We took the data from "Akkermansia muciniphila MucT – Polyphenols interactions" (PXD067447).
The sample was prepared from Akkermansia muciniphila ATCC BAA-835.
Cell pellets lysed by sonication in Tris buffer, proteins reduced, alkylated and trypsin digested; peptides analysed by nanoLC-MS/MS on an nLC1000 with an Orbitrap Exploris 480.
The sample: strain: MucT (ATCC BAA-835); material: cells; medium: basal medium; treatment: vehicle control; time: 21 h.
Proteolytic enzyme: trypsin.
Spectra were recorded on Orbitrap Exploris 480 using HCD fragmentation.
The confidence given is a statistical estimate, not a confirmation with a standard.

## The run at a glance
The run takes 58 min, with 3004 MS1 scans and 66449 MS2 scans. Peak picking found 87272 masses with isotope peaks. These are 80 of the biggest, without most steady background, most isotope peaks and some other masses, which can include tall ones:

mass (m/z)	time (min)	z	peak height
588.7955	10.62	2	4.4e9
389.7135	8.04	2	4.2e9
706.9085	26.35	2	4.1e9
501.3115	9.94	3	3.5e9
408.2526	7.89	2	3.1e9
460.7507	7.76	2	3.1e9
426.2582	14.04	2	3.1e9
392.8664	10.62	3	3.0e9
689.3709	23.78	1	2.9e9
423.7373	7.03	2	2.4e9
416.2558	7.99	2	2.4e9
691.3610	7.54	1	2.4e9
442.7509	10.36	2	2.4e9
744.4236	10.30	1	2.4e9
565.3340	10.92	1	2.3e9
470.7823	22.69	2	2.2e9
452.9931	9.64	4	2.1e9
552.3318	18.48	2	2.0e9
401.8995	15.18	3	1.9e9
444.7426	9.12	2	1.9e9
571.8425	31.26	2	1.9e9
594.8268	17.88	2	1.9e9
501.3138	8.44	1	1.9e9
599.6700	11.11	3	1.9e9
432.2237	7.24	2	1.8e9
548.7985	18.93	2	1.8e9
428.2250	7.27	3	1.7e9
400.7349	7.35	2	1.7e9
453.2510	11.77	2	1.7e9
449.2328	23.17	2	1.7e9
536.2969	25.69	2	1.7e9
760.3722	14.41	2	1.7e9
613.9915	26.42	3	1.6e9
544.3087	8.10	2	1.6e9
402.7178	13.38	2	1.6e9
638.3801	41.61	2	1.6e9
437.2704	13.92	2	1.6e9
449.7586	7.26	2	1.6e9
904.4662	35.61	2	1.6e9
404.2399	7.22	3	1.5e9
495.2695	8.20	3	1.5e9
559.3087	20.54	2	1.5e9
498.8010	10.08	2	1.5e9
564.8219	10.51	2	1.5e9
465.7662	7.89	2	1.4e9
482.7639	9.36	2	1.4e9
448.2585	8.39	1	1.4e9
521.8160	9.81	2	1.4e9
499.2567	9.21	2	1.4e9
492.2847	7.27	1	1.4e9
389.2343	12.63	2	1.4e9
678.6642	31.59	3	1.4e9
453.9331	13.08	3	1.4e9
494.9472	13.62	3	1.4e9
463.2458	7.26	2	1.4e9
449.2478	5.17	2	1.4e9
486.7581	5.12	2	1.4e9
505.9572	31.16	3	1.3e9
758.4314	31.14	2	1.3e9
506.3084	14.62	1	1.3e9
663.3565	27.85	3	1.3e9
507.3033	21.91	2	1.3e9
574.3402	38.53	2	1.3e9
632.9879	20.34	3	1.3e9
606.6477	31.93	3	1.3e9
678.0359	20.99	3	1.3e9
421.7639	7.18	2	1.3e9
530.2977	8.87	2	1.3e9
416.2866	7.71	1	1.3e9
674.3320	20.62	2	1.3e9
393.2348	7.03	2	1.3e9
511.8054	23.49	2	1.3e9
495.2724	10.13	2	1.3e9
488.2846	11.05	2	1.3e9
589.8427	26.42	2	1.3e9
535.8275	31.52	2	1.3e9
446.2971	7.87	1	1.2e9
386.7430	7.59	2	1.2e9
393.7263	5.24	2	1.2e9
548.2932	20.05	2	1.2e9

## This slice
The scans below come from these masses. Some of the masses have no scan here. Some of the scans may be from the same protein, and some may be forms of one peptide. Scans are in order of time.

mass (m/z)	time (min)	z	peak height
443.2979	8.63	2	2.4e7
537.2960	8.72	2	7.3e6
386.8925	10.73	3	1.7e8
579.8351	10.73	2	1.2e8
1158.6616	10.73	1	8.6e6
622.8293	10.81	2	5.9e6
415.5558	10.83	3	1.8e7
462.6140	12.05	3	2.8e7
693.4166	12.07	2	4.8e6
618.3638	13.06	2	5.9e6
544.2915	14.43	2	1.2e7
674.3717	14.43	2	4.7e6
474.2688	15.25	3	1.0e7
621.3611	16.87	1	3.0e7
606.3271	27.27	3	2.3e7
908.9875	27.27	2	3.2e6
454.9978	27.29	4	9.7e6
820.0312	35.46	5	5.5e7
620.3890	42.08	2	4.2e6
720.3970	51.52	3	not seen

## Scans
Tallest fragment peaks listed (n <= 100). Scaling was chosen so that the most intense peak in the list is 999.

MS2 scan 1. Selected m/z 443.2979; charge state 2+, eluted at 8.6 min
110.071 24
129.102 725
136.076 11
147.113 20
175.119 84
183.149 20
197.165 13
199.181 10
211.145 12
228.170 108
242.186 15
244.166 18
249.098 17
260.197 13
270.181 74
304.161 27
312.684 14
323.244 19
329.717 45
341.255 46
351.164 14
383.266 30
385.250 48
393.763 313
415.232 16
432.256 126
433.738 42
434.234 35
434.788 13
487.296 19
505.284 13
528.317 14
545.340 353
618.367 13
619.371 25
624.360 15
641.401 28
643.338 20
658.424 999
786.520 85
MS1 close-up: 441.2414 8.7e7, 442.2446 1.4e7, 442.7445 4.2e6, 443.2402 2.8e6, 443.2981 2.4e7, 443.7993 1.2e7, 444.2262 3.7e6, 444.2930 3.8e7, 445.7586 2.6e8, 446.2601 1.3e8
Ranked matches:
#1 VKLLKER (99%)
Protein: Small basic protein (Amuc_0243, B2UMD7)
Fragment matches:
ion	m/z
y5	658.42
y4	545.34
y6++	393.76
y3	432.26
b2	228.17
y6	786.52
y1	175.12
y6-NH3++	385.25
b3	341.26
y5++	329.72
y5-NH3	641.40
y2	304.16
b3-H2O	323.24
y3-NH3	415.23
int KL	242.19
y4-NH3	528.32
parent-NH3++	434.79
b2-NH3	211.15

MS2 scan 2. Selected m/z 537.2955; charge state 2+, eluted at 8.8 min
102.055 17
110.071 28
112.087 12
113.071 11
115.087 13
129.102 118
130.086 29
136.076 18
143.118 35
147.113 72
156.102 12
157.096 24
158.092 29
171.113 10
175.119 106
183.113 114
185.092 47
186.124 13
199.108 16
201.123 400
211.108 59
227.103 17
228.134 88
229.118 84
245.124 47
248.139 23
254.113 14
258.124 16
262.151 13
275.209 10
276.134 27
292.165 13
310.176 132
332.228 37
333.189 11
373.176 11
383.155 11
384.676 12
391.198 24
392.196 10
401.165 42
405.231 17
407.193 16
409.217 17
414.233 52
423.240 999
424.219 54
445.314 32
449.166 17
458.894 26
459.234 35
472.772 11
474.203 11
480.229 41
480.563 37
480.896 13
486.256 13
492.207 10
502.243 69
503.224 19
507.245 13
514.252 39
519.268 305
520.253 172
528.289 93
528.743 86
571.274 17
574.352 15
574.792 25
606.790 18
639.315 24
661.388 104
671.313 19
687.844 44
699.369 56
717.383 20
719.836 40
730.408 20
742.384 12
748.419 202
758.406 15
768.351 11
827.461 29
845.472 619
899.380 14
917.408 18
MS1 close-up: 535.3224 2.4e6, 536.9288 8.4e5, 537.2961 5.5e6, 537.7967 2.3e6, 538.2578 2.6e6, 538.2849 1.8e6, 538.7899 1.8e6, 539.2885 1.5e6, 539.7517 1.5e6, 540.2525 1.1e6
Ranked matches:
#1 EVPSSEIGKK (99%)
Protein: Transcriptional repressor NrdR (nrdR, B2UQD6)
Fragment matches:
ion	m/z
y8++	423.24
y8	845.47
a2	201.12
y7	748.42
y1-H2O	129.10
y6	661.39
parent-H2O++	528.29
b2	229.12
y1	147.11
b2-H2O	211.11
y8-H2O++	414.23
int PS	185.09
int PSSE	401.17
int PSSEI	514.25
y3	332.23
int IG-CO	143.12
y4	445.31
y1-NH3	130.09
y8-H2O	827.46
int PS-CO	157.10
y7-H2O	730.41
int PSSEIG	571.27
a1	102.06
y5	574.35
int GK	186.12
y9++	472.77
y2	275.21
int IG	171.11

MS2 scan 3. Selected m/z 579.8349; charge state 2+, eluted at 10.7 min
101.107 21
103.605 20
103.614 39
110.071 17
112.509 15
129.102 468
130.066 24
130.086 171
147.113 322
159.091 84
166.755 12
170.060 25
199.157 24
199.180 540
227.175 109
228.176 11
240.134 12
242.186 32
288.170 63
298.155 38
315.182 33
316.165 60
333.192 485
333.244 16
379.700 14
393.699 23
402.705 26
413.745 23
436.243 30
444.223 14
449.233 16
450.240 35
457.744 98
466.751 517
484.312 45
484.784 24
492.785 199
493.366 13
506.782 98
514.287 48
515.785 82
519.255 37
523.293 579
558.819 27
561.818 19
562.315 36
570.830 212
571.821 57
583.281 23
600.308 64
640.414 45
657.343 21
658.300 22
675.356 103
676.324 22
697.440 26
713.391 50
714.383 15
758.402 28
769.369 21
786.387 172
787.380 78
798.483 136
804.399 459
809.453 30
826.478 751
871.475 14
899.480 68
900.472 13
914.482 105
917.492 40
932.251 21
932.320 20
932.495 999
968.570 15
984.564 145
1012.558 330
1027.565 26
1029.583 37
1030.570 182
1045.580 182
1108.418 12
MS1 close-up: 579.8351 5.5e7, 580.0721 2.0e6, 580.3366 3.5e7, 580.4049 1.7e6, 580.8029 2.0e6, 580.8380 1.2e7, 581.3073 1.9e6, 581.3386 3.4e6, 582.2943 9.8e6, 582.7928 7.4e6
Ranked matches:
#1 LLKERGEWK (99%)
Protein: Small basic protein (Amuc_0243, B2UMD7)
Fragment matches:
ion	m/z
y7	932.50
b7	826.48
y8++	523.29
a2	199.18
y7++	466.75
y2	333.19
y1-H2O	129.10
y6	804.40
b8	1012.56
y1	147.11
parent-H2O++	570.83
y8	1045.58
y6-H2O	786.39
y1-NH3	130.09
a8	984.56
a7	798.48
b2	227.18
y7-H2O	914.48
y5	675.36
y7-H2O++	457.74
b8++	506.78
imm(W)	159.09
y6-NH3	787.38
y2-NH3	316.17
y8-H2O++	514.29
b4	484.31
b5	640.41
y4	519.26
y2-H2O	315.18
int LK	242.19
b7-NH3	809.45
y8-H2O	1027.57
b6	697.44
y6++	402.71
y6-H2O++	393.70
b7++	413.75
y5-H2O	657.34
imm(K)	101.11
y3-H2O	444.22

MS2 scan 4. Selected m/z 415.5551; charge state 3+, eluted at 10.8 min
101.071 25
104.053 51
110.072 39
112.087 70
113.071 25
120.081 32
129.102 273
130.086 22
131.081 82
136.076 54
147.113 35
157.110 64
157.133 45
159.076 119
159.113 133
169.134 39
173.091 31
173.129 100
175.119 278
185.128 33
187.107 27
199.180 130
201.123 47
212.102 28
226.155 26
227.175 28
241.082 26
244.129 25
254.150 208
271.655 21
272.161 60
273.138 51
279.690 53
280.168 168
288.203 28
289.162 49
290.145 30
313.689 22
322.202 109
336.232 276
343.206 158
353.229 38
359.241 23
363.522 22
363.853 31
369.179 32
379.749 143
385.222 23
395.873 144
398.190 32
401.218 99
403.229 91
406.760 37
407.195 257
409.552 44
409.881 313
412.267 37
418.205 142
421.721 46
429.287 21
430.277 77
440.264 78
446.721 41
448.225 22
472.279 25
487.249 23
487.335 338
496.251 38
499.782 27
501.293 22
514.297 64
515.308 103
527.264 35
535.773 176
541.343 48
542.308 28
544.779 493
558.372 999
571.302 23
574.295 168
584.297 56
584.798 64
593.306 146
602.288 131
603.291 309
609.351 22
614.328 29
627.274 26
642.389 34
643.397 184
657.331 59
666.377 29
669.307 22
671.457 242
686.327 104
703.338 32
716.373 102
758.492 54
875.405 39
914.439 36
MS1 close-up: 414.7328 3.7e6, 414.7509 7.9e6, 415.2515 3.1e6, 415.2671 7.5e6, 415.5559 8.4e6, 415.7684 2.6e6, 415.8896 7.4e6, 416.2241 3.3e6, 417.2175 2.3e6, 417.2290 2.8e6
Ranked matches:
#1 RPVSMDRLDR (99%)
Protein: Transcriptional repressor NrdR (nrdR, B2UQD6)
Fragment matches:
ion	m/z
y9++	544.78
parent-NH3+++	409.88
y1	175.12
b9++	535.77
y4++	280.17
b6	686.33
y3	403.23
b4	440.26
imm(R-NH3)	112.09
y1-H2O	157.11
y5-NH3	657.33
imm(M)	104.05
b7++	421.72
parent-H2O+++	409.55
y7++	446.72
y7-NH3	875.41
y8++	496.25
b3	353.23
a4	412.27
b9-NH3++	527.26
y2	290.15
y4-NH3	542.31
y3-H2O	385.22
b5	571.30
y8-H2O++	487.25
y9+++	363.52
b6-NH3	669.31
y4-NH3++	271.66
Another precursor seems to contribute: ASIAALRK [z=2] - y1 147.11, b2 159.08, b3 272.16, y4 487.34, y5 558.37, y6 671.46, y7 758.49

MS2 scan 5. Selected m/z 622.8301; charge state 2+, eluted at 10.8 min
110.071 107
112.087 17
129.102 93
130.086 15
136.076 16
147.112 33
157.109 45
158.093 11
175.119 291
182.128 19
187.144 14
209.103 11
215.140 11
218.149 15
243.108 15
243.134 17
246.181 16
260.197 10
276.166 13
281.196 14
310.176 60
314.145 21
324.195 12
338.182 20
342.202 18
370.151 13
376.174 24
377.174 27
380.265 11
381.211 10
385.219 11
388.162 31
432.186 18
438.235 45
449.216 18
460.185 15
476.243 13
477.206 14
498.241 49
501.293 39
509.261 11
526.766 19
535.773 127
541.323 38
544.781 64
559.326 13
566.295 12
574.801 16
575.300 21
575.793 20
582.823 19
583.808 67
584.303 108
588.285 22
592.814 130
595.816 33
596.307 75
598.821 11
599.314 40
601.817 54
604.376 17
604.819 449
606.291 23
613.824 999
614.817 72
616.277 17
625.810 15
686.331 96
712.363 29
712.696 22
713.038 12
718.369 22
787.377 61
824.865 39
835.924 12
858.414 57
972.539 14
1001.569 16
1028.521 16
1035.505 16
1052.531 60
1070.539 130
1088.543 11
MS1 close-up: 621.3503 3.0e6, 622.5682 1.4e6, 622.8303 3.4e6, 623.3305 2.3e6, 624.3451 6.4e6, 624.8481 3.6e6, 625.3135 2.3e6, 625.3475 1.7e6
Same neutral mass as scan 4, in a different charge state and at about the same time. Shared peaks include scan 4's b6, b9++, y1 and y9++.
Ranked matches:
#1 RPVSMDRLDR (90%)
Protein: Transcriptional repressor NrdR (nrdR, B2UQD6)
Fragment matches:
ion	m/z
parent-H2O++	613.82
y1	175.12
b9	1070.54
b9++	535.77
b6	686.33
y9++	544.78
y6-H2O	787.38
b9-H2O	1052.53
y1-H2O	157.11
y4-H2O	541.32
b9-H2O++	526.77
imm(R-NH3)	112.09
y4	559.33
y9	1088.54
y3-H2O	385.22
y1-NH3	158.09

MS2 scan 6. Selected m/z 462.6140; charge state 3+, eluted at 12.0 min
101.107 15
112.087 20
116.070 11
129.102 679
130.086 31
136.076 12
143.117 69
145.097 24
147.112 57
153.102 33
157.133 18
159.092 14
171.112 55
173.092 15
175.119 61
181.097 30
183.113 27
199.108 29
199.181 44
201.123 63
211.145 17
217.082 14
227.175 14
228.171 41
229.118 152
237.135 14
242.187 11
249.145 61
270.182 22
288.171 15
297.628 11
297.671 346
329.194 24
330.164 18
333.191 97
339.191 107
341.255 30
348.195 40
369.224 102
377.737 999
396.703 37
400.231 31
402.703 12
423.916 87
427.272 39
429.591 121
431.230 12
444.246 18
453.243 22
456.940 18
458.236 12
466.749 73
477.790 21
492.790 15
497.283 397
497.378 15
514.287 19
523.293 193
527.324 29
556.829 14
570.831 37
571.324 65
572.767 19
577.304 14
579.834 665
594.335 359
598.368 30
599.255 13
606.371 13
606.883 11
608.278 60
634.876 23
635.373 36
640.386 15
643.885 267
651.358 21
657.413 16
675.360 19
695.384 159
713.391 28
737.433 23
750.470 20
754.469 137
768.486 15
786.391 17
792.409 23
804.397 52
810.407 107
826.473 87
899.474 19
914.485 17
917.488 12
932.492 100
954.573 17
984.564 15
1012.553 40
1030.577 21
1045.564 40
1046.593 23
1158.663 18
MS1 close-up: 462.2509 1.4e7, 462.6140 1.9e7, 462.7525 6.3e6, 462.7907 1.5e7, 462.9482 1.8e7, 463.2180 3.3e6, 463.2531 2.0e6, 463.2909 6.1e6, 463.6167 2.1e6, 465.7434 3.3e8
Relative to scan 3, the neutral mass is about 227.16 Da heavier. The peaks in common include that scan's y1, y2, y5, y6, y6++, y7, y7++ and y8++. Shifted by that mass, divided by the ion's charge: scan 3's b7++ to 527.32 (b9++ here).
Ranked matches:
#1 VKLLKERGEWK (99%)
Protein: Small basic protein (Amuc_0243, B2UMD7)
Fragment matches:
ion	m/z
y1-H2O	129.10
y9++	579.83
y10++	643.89
y8++	523.29
y10+++	429.59
y7	932.49
y2	333.19
y7++	466.75
y9-NH3++	571.32
y1	147.11
y6	804.40
b2	228.17
y9-H2O++	570.83
y10-NH3++	635.37
y1-NH3	130.09
b3	341.26
b9++	527.32
y10-H2O++	634.88
imm(R-NH3)	112.09
y8-H2O++	514.29
y5	675.36
y9	1158.66
parent-NH3+++	456.94
y6-H2O	786.39
b2-NH3	211.15
y7-H2O	914.49
imm(K)	101.11
imm(W)	159.09
y7-NH3++	458.24
y6++	402.70
Another precursor seems to contribute: LDTPPAGPR [z=2] - y1 175.12, b2 229.12, y3 329.19, b3 330.16, y4 400.23, y5 497.28, y6 594.34, y7 695.38, y8 810.41

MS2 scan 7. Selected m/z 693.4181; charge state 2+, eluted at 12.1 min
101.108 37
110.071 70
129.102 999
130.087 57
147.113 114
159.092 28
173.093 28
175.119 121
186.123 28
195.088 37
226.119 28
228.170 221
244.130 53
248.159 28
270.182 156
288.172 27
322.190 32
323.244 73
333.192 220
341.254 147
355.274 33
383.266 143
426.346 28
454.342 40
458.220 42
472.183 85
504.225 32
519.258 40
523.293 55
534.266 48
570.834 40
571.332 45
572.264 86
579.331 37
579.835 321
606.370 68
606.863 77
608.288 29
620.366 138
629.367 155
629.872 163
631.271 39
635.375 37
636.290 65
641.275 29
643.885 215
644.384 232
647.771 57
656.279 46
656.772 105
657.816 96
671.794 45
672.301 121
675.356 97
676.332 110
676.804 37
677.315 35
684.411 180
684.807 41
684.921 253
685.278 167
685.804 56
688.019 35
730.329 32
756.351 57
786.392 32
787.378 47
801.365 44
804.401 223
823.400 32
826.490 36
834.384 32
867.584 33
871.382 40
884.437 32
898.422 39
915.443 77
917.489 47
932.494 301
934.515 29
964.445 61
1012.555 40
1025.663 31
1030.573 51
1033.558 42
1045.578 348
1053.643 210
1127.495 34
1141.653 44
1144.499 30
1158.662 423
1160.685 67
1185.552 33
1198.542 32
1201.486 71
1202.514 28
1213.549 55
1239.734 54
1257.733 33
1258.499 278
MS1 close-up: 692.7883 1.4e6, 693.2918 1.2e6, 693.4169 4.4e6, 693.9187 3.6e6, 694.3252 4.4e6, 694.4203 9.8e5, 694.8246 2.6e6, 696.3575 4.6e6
The same neutral mass as scan 6, in a different charge state and at about the same time. Recurring here: scan 6's y2, y5, y6, y7, y8++, y9, y9++ and y10++.
Ranked matches:
#1 VKLLKERGEWK (99%)
Protein: Small basic protein (Amuc_0243, B2UMD7)
Fragment matches:
ion	m/z
y1-H2O	129.10
y9	1158.66
y8	1045.58
y9++	579.84
y7	932.49
y10++ isotope	644.38
y6	804.40
b2	228.17
y2	333.19
y10++	643.89
b9	1053.64
parent-H2O++	684.41
b3	341.25
b10++	620.37
y1	147.11
y5	675.36
b3-H2O	323.24
y1-NH3	130.09
y8++	523.29
b10	1239.73
y6-NH3	787.38
y9-H2O++ isotope	571.33
y4	519.26
y9-H2O++	570.83
b4	454.34
imm(K)	101.11
y10-NH3++	635.38
b7	867.58
y6-H2O	786.39
a4	426.35
imm(W)	159.09

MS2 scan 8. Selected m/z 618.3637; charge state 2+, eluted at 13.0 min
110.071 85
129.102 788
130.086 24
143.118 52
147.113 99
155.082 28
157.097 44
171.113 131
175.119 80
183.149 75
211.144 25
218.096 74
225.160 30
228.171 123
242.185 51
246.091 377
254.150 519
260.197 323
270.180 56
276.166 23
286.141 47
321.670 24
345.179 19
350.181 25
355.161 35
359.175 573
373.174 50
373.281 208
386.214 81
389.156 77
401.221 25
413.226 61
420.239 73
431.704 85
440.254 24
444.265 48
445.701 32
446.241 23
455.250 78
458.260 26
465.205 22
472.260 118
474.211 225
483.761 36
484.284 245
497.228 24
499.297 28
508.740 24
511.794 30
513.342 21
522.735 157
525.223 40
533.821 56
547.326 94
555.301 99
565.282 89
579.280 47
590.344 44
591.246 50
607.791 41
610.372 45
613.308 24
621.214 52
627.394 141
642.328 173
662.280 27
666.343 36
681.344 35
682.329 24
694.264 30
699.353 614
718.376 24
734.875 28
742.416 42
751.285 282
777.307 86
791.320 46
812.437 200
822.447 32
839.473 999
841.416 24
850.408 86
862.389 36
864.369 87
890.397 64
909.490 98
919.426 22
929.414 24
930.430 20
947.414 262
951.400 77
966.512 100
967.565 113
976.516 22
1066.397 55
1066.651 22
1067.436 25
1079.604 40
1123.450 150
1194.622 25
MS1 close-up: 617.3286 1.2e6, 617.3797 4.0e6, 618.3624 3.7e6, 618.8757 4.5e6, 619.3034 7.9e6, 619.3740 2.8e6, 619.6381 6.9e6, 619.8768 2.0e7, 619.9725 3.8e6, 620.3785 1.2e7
Ranked matches: unidentified
Seems to contain ions of: GVCQHHDLGPLGSAAHTR [z=3] - b2 157.10, y1 175.12, y2 276.17, y3 413.23, b5 525.22, y5 555.30, y6 642.33, b6 662.28, y7 699.35, b7 777.31, y8 812.44, b8 890.40, y9 909.49, b9 947.41, y10 966.51, y12 1194.62

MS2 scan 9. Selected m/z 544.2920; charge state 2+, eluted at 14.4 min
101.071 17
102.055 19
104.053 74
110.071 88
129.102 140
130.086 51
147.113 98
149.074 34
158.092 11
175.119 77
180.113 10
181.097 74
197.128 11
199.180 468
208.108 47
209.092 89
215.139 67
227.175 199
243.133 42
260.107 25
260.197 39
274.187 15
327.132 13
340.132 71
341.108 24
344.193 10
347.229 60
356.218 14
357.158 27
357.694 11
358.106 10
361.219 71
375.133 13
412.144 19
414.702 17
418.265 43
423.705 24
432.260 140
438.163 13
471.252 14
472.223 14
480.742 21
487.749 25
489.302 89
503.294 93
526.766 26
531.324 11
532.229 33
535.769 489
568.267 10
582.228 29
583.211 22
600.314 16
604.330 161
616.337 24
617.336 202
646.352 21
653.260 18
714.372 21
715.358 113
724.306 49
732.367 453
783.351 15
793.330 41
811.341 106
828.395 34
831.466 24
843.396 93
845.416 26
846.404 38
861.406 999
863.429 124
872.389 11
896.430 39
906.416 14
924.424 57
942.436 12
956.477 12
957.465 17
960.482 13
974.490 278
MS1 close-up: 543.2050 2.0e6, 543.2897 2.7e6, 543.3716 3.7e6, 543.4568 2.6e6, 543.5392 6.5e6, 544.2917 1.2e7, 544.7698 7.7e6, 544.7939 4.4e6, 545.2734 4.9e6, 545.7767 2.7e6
Ranked matches:
#1 ILEDNAASVR (99%)
Protein: GCN5-related N-acetyltransferase (Amuc_0500, B2UNW8)
Fragment matches:
ion	m/z
y8	861.41
a2	199.18
y7	732.37
y9	974.49
y6	617.34
b2	227.18
y4	432.26
y5	503.29
y8-H2O	843.40
y1	175.12
y3	361.22
int LE-CO	215.14
int LE	243.13
b9-NH3	896.43
y9++	487.75
imm(E)	102.06
y9-NH3	957.47
y6-NH3	600.31
y2	274.19
b3	356.22
y9-H2O	956.48
y1-NH3	158.09
b5-NH3	568.27
y3-NH3	344.19
Another precursor seems to contribute: QPMQDAASLK [z=2] - y1 147.11, y2 260.20, y3 347.23, b3 357.16, y4 418.27, y5 489.30, y6 604.33, y8 863.43, b9 942.44, y9 960.48

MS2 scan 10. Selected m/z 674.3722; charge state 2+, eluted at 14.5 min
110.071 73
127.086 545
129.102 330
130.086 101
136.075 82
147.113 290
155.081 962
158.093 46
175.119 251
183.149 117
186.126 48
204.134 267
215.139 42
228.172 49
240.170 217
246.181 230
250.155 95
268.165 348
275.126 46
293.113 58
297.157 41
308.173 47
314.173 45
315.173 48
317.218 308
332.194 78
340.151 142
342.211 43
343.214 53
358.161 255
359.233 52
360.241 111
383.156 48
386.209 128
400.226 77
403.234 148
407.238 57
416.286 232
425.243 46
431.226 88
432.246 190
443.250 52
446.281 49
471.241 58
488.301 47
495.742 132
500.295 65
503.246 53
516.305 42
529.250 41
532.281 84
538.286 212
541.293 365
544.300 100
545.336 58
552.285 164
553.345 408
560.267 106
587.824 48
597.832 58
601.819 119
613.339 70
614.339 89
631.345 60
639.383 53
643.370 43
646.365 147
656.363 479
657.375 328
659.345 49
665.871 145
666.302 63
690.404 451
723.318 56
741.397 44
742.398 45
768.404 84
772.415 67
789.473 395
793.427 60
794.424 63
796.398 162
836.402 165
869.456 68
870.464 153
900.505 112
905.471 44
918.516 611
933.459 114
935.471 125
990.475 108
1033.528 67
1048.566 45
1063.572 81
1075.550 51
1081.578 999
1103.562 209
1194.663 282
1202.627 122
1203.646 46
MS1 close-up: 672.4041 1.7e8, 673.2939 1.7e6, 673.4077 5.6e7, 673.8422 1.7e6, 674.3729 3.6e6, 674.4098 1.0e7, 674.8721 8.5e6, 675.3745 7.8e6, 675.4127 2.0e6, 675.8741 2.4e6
Ranked matches:
#1 KTGGLSSAAQSGRK (30%)
Protein: Uncharacterized protein (CXU09_03375, A0AAP8T9H2), if the peptide is right
Fragment matches:
ion	m/z
y1-H2O	129.10
y1	147.11
y6	646.37
y13-NH3	1202.63
y13-NH3++	601.82
y3	360.24
y1-NH3	130.09
b6	544.30
b7-H2O	613.34
b7	631.35
y3-NH3	343.21

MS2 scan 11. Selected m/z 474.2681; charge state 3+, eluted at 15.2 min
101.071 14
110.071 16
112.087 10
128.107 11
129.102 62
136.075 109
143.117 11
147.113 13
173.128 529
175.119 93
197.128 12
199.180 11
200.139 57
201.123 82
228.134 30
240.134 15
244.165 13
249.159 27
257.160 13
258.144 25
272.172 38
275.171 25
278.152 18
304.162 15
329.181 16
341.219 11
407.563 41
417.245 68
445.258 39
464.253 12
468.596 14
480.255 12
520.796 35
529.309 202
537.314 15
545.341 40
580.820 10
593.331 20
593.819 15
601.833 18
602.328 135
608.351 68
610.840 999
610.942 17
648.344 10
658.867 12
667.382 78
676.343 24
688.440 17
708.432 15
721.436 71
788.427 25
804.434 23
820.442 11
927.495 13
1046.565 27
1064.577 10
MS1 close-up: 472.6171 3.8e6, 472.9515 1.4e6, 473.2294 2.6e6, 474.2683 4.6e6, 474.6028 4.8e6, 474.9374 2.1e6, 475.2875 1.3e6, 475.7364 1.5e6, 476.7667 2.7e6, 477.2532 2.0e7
Ranked matches:
#1 SLYLRNEKLER (99%)
Protein: ApaG domain-containing protein (Amuc_1768, B2UMN0)
Fragment matches:
ion	m/z
y9++	610.84
a2	173.13
y8++	529.31
y9-NH3++	602.33
imm(Y)	136.08
y1	175.12
b2	201.12
y10++	667.38
y3	417.25
y9+++	407.56
y4	545.34
y10+++	445.26
y8-NH3++	520.80
int EK	258.14
y6	788.43
y9-H2O++	601.83
y5-NH3++	329.18
int EK-H2O	240.13
y2	304.16
parent-NH3+++	468.60
y7-NH3	927.50
y7-NH3++	464.25
y10-NH3++	658.87
imm(R-NH3)	112.09

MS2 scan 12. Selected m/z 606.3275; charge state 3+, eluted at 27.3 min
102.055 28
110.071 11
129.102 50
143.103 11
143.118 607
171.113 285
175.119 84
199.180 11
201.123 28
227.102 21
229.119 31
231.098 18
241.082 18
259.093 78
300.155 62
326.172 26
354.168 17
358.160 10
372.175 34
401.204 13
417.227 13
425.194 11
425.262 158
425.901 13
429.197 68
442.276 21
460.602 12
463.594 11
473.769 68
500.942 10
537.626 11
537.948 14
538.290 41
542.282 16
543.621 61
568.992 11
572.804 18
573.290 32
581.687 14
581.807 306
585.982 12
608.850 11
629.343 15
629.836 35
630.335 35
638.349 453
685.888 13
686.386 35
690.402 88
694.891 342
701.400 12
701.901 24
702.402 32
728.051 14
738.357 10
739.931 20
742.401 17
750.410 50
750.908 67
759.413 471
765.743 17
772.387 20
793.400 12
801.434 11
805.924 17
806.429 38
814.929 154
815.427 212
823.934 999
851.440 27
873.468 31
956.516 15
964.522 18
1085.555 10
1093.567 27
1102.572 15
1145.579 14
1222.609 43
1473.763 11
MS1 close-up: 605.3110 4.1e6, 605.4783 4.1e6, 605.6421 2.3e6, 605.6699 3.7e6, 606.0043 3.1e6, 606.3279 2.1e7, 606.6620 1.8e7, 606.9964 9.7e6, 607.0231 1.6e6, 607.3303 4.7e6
Ranked matches:
#1 AVEEIISELHRDHLR (99%)
Protein: Transcriptional repressor NrdR (nrdR, B2UQD6)
Fragment matches:
ion	m/z
y13++	823.93
a2	143.12
y12++	759.41
y10++	638.35
y11++	694.89
y9++	581.81
b2	171.11
y13-H2O++ isotope	815.43
y3	425.26
y13-H2O++	814.93
y1	175.12
int EE	259.09
b4	429.20
y7++	473.77
y12-H2O++ isotope	750.91
b3	300.16
y12-H2O++	750.41
y8++	538.29
b11-H2O++	630.34
y10-NH3++	629.84
int EEI	372.18
y9-NH3++	573.29
int VE	229.12
y14++	873.47
imm(E)	102.06
int IS	201.12
int EE-CO	231.10
int EE-H2O	241.08
y9-H2O++	572.80
int EEI-H2O	354.17
b7	742.40
b5	542.28
y10-H2O++	629.34
y9-NH3	1145.58
a4	401.20
y11-H2O++	685.89
y6++	417.23
imm(H)	110.07
int VEE	358.16

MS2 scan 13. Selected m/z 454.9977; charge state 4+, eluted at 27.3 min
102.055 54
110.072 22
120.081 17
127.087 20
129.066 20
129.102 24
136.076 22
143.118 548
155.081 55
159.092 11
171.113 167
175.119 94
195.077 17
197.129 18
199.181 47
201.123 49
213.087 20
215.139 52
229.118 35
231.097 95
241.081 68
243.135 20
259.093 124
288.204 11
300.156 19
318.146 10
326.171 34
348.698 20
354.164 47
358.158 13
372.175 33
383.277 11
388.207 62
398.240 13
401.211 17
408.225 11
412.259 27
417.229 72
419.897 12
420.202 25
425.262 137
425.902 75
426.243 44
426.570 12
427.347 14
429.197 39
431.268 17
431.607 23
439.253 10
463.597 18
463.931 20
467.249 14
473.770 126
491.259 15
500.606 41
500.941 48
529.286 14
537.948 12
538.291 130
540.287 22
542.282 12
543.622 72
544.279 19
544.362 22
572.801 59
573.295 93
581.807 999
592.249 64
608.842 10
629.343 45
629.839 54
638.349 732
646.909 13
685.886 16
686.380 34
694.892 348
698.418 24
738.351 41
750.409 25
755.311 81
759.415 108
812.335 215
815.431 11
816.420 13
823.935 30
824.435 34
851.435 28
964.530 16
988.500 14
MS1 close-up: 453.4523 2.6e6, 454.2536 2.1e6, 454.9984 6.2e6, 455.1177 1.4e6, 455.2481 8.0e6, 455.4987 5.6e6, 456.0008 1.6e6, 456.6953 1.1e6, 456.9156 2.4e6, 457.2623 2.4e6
Same neutral mass as scan 12, at another charge and at about the same time. Shared peaks include scan 12's y6++, y7++, y8++, y9++, y10++, y11++, y12++ and y13++.
Ranked matches:
#1 AVEEIISELHRDHLR (99%)
Protein: Transcriptional repressor NrdR (nrdR, B2UQD6)
Fragment matches:
ion	m/z
y9++	581.81
y10++	638.35
a2	143.12
y11++	694.89
b2	171.11
y3	425.26
y8++	538.29
y7++	473.77
int EE	259.09
y12++	759.42
int EE-CO	231.10
y1	175.12
y9-NH3++	573.30
y10+++	425.90
y6++	417.23
int EE-H2O	241.08
y9+++	388.21
y9-H2O++	572.80
y10-NH3++	629.84
imm(E)	102.06
int EI-CO	215.14
int IS	201.12
int EEI-H2O	354.16
y10-H2O++	629.34
b4	429.20
int VE	229.12
y13++ isotope	824.44
y11-NH3++	686.38
int EEI	372.18
y13++	823.94
y12-H2O++	750.41
y4	540.29
imm(H)	110.07
y5++	348.70
y11+++ isotope	463.93
int EI	243.14
b3	300.16
y11+++	463.60
y11-H2O++	685.89
y8-H2O++	529.29
y6-NH3	816.42
int VEE	358.16
b11+++	426.57
b5	542.28
y6-H2O	815.43
y6-H2O++	408.23
y2	288.20

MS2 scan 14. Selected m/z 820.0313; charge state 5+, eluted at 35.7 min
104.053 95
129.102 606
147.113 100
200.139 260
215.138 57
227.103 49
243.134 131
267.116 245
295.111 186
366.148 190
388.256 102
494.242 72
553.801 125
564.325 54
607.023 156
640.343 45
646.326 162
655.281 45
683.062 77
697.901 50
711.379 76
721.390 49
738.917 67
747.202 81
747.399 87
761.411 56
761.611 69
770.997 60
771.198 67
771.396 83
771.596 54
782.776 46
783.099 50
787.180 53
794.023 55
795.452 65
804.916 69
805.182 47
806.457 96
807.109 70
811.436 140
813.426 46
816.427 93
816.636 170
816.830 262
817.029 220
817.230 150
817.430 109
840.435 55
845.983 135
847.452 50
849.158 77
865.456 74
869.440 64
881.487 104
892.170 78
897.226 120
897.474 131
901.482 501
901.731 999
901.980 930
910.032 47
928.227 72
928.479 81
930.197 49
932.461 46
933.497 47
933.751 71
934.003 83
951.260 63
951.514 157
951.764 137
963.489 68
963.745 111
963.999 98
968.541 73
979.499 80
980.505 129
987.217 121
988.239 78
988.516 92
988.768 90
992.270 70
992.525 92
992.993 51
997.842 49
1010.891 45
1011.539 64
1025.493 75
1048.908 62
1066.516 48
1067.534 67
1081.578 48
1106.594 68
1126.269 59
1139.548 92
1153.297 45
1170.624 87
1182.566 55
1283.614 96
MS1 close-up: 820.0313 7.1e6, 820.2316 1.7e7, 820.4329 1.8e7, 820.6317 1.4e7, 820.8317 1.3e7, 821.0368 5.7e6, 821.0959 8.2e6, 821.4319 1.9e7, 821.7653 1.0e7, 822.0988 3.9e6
Ranked matches: no peptide assigned

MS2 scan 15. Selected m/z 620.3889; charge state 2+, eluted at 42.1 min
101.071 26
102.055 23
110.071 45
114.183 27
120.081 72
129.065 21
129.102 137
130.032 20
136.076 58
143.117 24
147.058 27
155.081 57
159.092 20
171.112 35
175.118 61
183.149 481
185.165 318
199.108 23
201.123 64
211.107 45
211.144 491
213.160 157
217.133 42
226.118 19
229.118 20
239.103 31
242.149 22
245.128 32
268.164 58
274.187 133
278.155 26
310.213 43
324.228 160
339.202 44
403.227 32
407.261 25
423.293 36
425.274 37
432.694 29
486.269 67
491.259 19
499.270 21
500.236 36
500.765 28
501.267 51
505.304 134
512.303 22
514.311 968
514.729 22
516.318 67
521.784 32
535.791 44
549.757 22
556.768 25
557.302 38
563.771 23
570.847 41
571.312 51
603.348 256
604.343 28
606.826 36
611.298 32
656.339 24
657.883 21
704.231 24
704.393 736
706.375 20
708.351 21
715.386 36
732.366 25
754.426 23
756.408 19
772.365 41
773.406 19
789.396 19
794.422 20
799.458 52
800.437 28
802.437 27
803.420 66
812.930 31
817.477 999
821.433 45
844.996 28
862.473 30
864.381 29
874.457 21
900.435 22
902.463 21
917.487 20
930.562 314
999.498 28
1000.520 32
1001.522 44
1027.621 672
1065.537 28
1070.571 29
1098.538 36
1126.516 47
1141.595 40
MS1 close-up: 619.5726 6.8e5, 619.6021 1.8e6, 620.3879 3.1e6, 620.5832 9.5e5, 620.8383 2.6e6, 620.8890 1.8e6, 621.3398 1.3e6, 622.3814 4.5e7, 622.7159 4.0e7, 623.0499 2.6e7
Ranked matches:
#1 VLPLLTSLEVR (99%)
Protein: ApaG domain-containing protein (Amuc_1768, B2UMN0)
Fragment matches:
ion	m/z
y7	817.48
y9++	514.31
y6	704.39
y9	1027.62
int LP	211.14
int LP-CO	183.15
a2	185.17
y8	930.56
y5	603.35
int LPL	324.23
b2	213.16
y9-H2O++	505.30
y2	274.19
y4	516.32
int SL	201.12
y1	175.12
y7-H2O	799.46
int EV-H2O	211.11
b3	310.21
y10++	570.85
int PLLT	425.27
b4	423.29
y3	403.23
imm(E)	102.06
int PLLTS	512.30
int EV	229.12

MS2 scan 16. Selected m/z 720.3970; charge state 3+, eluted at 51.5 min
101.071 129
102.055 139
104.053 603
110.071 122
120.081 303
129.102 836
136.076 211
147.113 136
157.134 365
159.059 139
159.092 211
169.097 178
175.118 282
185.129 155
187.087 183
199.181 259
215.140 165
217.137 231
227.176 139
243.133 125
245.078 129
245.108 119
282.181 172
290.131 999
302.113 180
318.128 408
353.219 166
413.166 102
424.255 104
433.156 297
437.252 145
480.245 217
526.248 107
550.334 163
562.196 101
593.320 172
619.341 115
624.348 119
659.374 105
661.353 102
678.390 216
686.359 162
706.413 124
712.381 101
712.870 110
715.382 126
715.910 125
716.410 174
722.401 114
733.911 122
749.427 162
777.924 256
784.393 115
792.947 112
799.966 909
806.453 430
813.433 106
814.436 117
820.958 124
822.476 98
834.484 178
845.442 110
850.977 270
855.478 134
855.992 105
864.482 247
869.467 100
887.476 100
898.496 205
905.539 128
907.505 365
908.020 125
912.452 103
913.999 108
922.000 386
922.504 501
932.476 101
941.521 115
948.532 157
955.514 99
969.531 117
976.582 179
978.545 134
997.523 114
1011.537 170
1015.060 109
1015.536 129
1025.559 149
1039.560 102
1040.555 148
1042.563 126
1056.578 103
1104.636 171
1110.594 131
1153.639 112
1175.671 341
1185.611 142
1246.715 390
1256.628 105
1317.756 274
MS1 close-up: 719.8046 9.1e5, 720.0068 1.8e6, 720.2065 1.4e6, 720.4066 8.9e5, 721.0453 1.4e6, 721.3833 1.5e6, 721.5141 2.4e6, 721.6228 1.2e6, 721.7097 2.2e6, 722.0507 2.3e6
Ranked matches: not identified

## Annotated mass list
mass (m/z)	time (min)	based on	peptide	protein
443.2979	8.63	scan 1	VKLLKER	Small basic protein (B2UMD7)
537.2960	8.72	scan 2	EVPSSEIGKK	nrdR
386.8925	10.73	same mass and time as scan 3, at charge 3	LLKERGEWK	Small basic protein (B2UMD7)
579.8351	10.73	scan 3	LLKERGEWK	Small basic protein (B2UMD7)
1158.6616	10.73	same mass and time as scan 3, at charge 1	LLKERGEWK	Small basic protein (B2UMD7)
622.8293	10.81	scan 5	RPVSMDRLDR	nrdR
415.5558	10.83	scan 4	RPVSMDRLDR	nrdR
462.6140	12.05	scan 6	VKLLKERGEWK	Small basic protein (B2UMD7)
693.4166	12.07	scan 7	VKLLKERGEWK	Small basic protein (B2UMD7)
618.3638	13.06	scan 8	unknown	-
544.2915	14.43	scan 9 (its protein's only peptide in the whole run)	ILEDNAASVR	GCN5-related N-acetyltransferase (B2UNW8) (rests on one peptide)
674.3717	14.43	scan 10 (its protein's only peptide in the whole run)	KTGGLSSAAQSGRK (only a guess)	Uncharacterized protein (A0AAP8T9H2), if the peptide is right (rests on one peptide)
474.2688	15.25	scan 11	SLYLRNEKLER	ApaG domain-containing protein (B2UMN0)
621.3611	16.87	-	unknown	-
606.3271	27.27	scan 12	AVEEIISELHRDHLR	nrdR
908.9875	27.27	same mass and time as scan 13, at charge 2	AVEEIISELHRDHLR	nrdR
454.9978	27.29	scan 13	AVEEIISELHRDHLR	nrdR
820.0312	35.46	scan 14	unknown	-
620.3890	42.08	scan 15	VLPLLTSLEVR	ApaG domain-containing protein (B2UMN0)
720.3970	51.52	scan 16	unknown	-

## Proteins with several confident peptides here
- Scans 1, 3, 6 and 7: 3 peptides of Small basic protein (Amuc_0243, B2UMD7). These scans cover residues 26-36 of its 51 residues.
- Scans 2, 4, 5, 12 and 13: 3 peptides of Transcriptional repressor NrdR (nrdR, B2UQD6). These scans cover residues 77-111 of its 163 residues.
- Scans 11 and 15: 2 peptides of ApaG domain-containing protein (Amuc_1768, B2UMN0). These scans cover residues 2-12 and 17-27 of its 125 residues.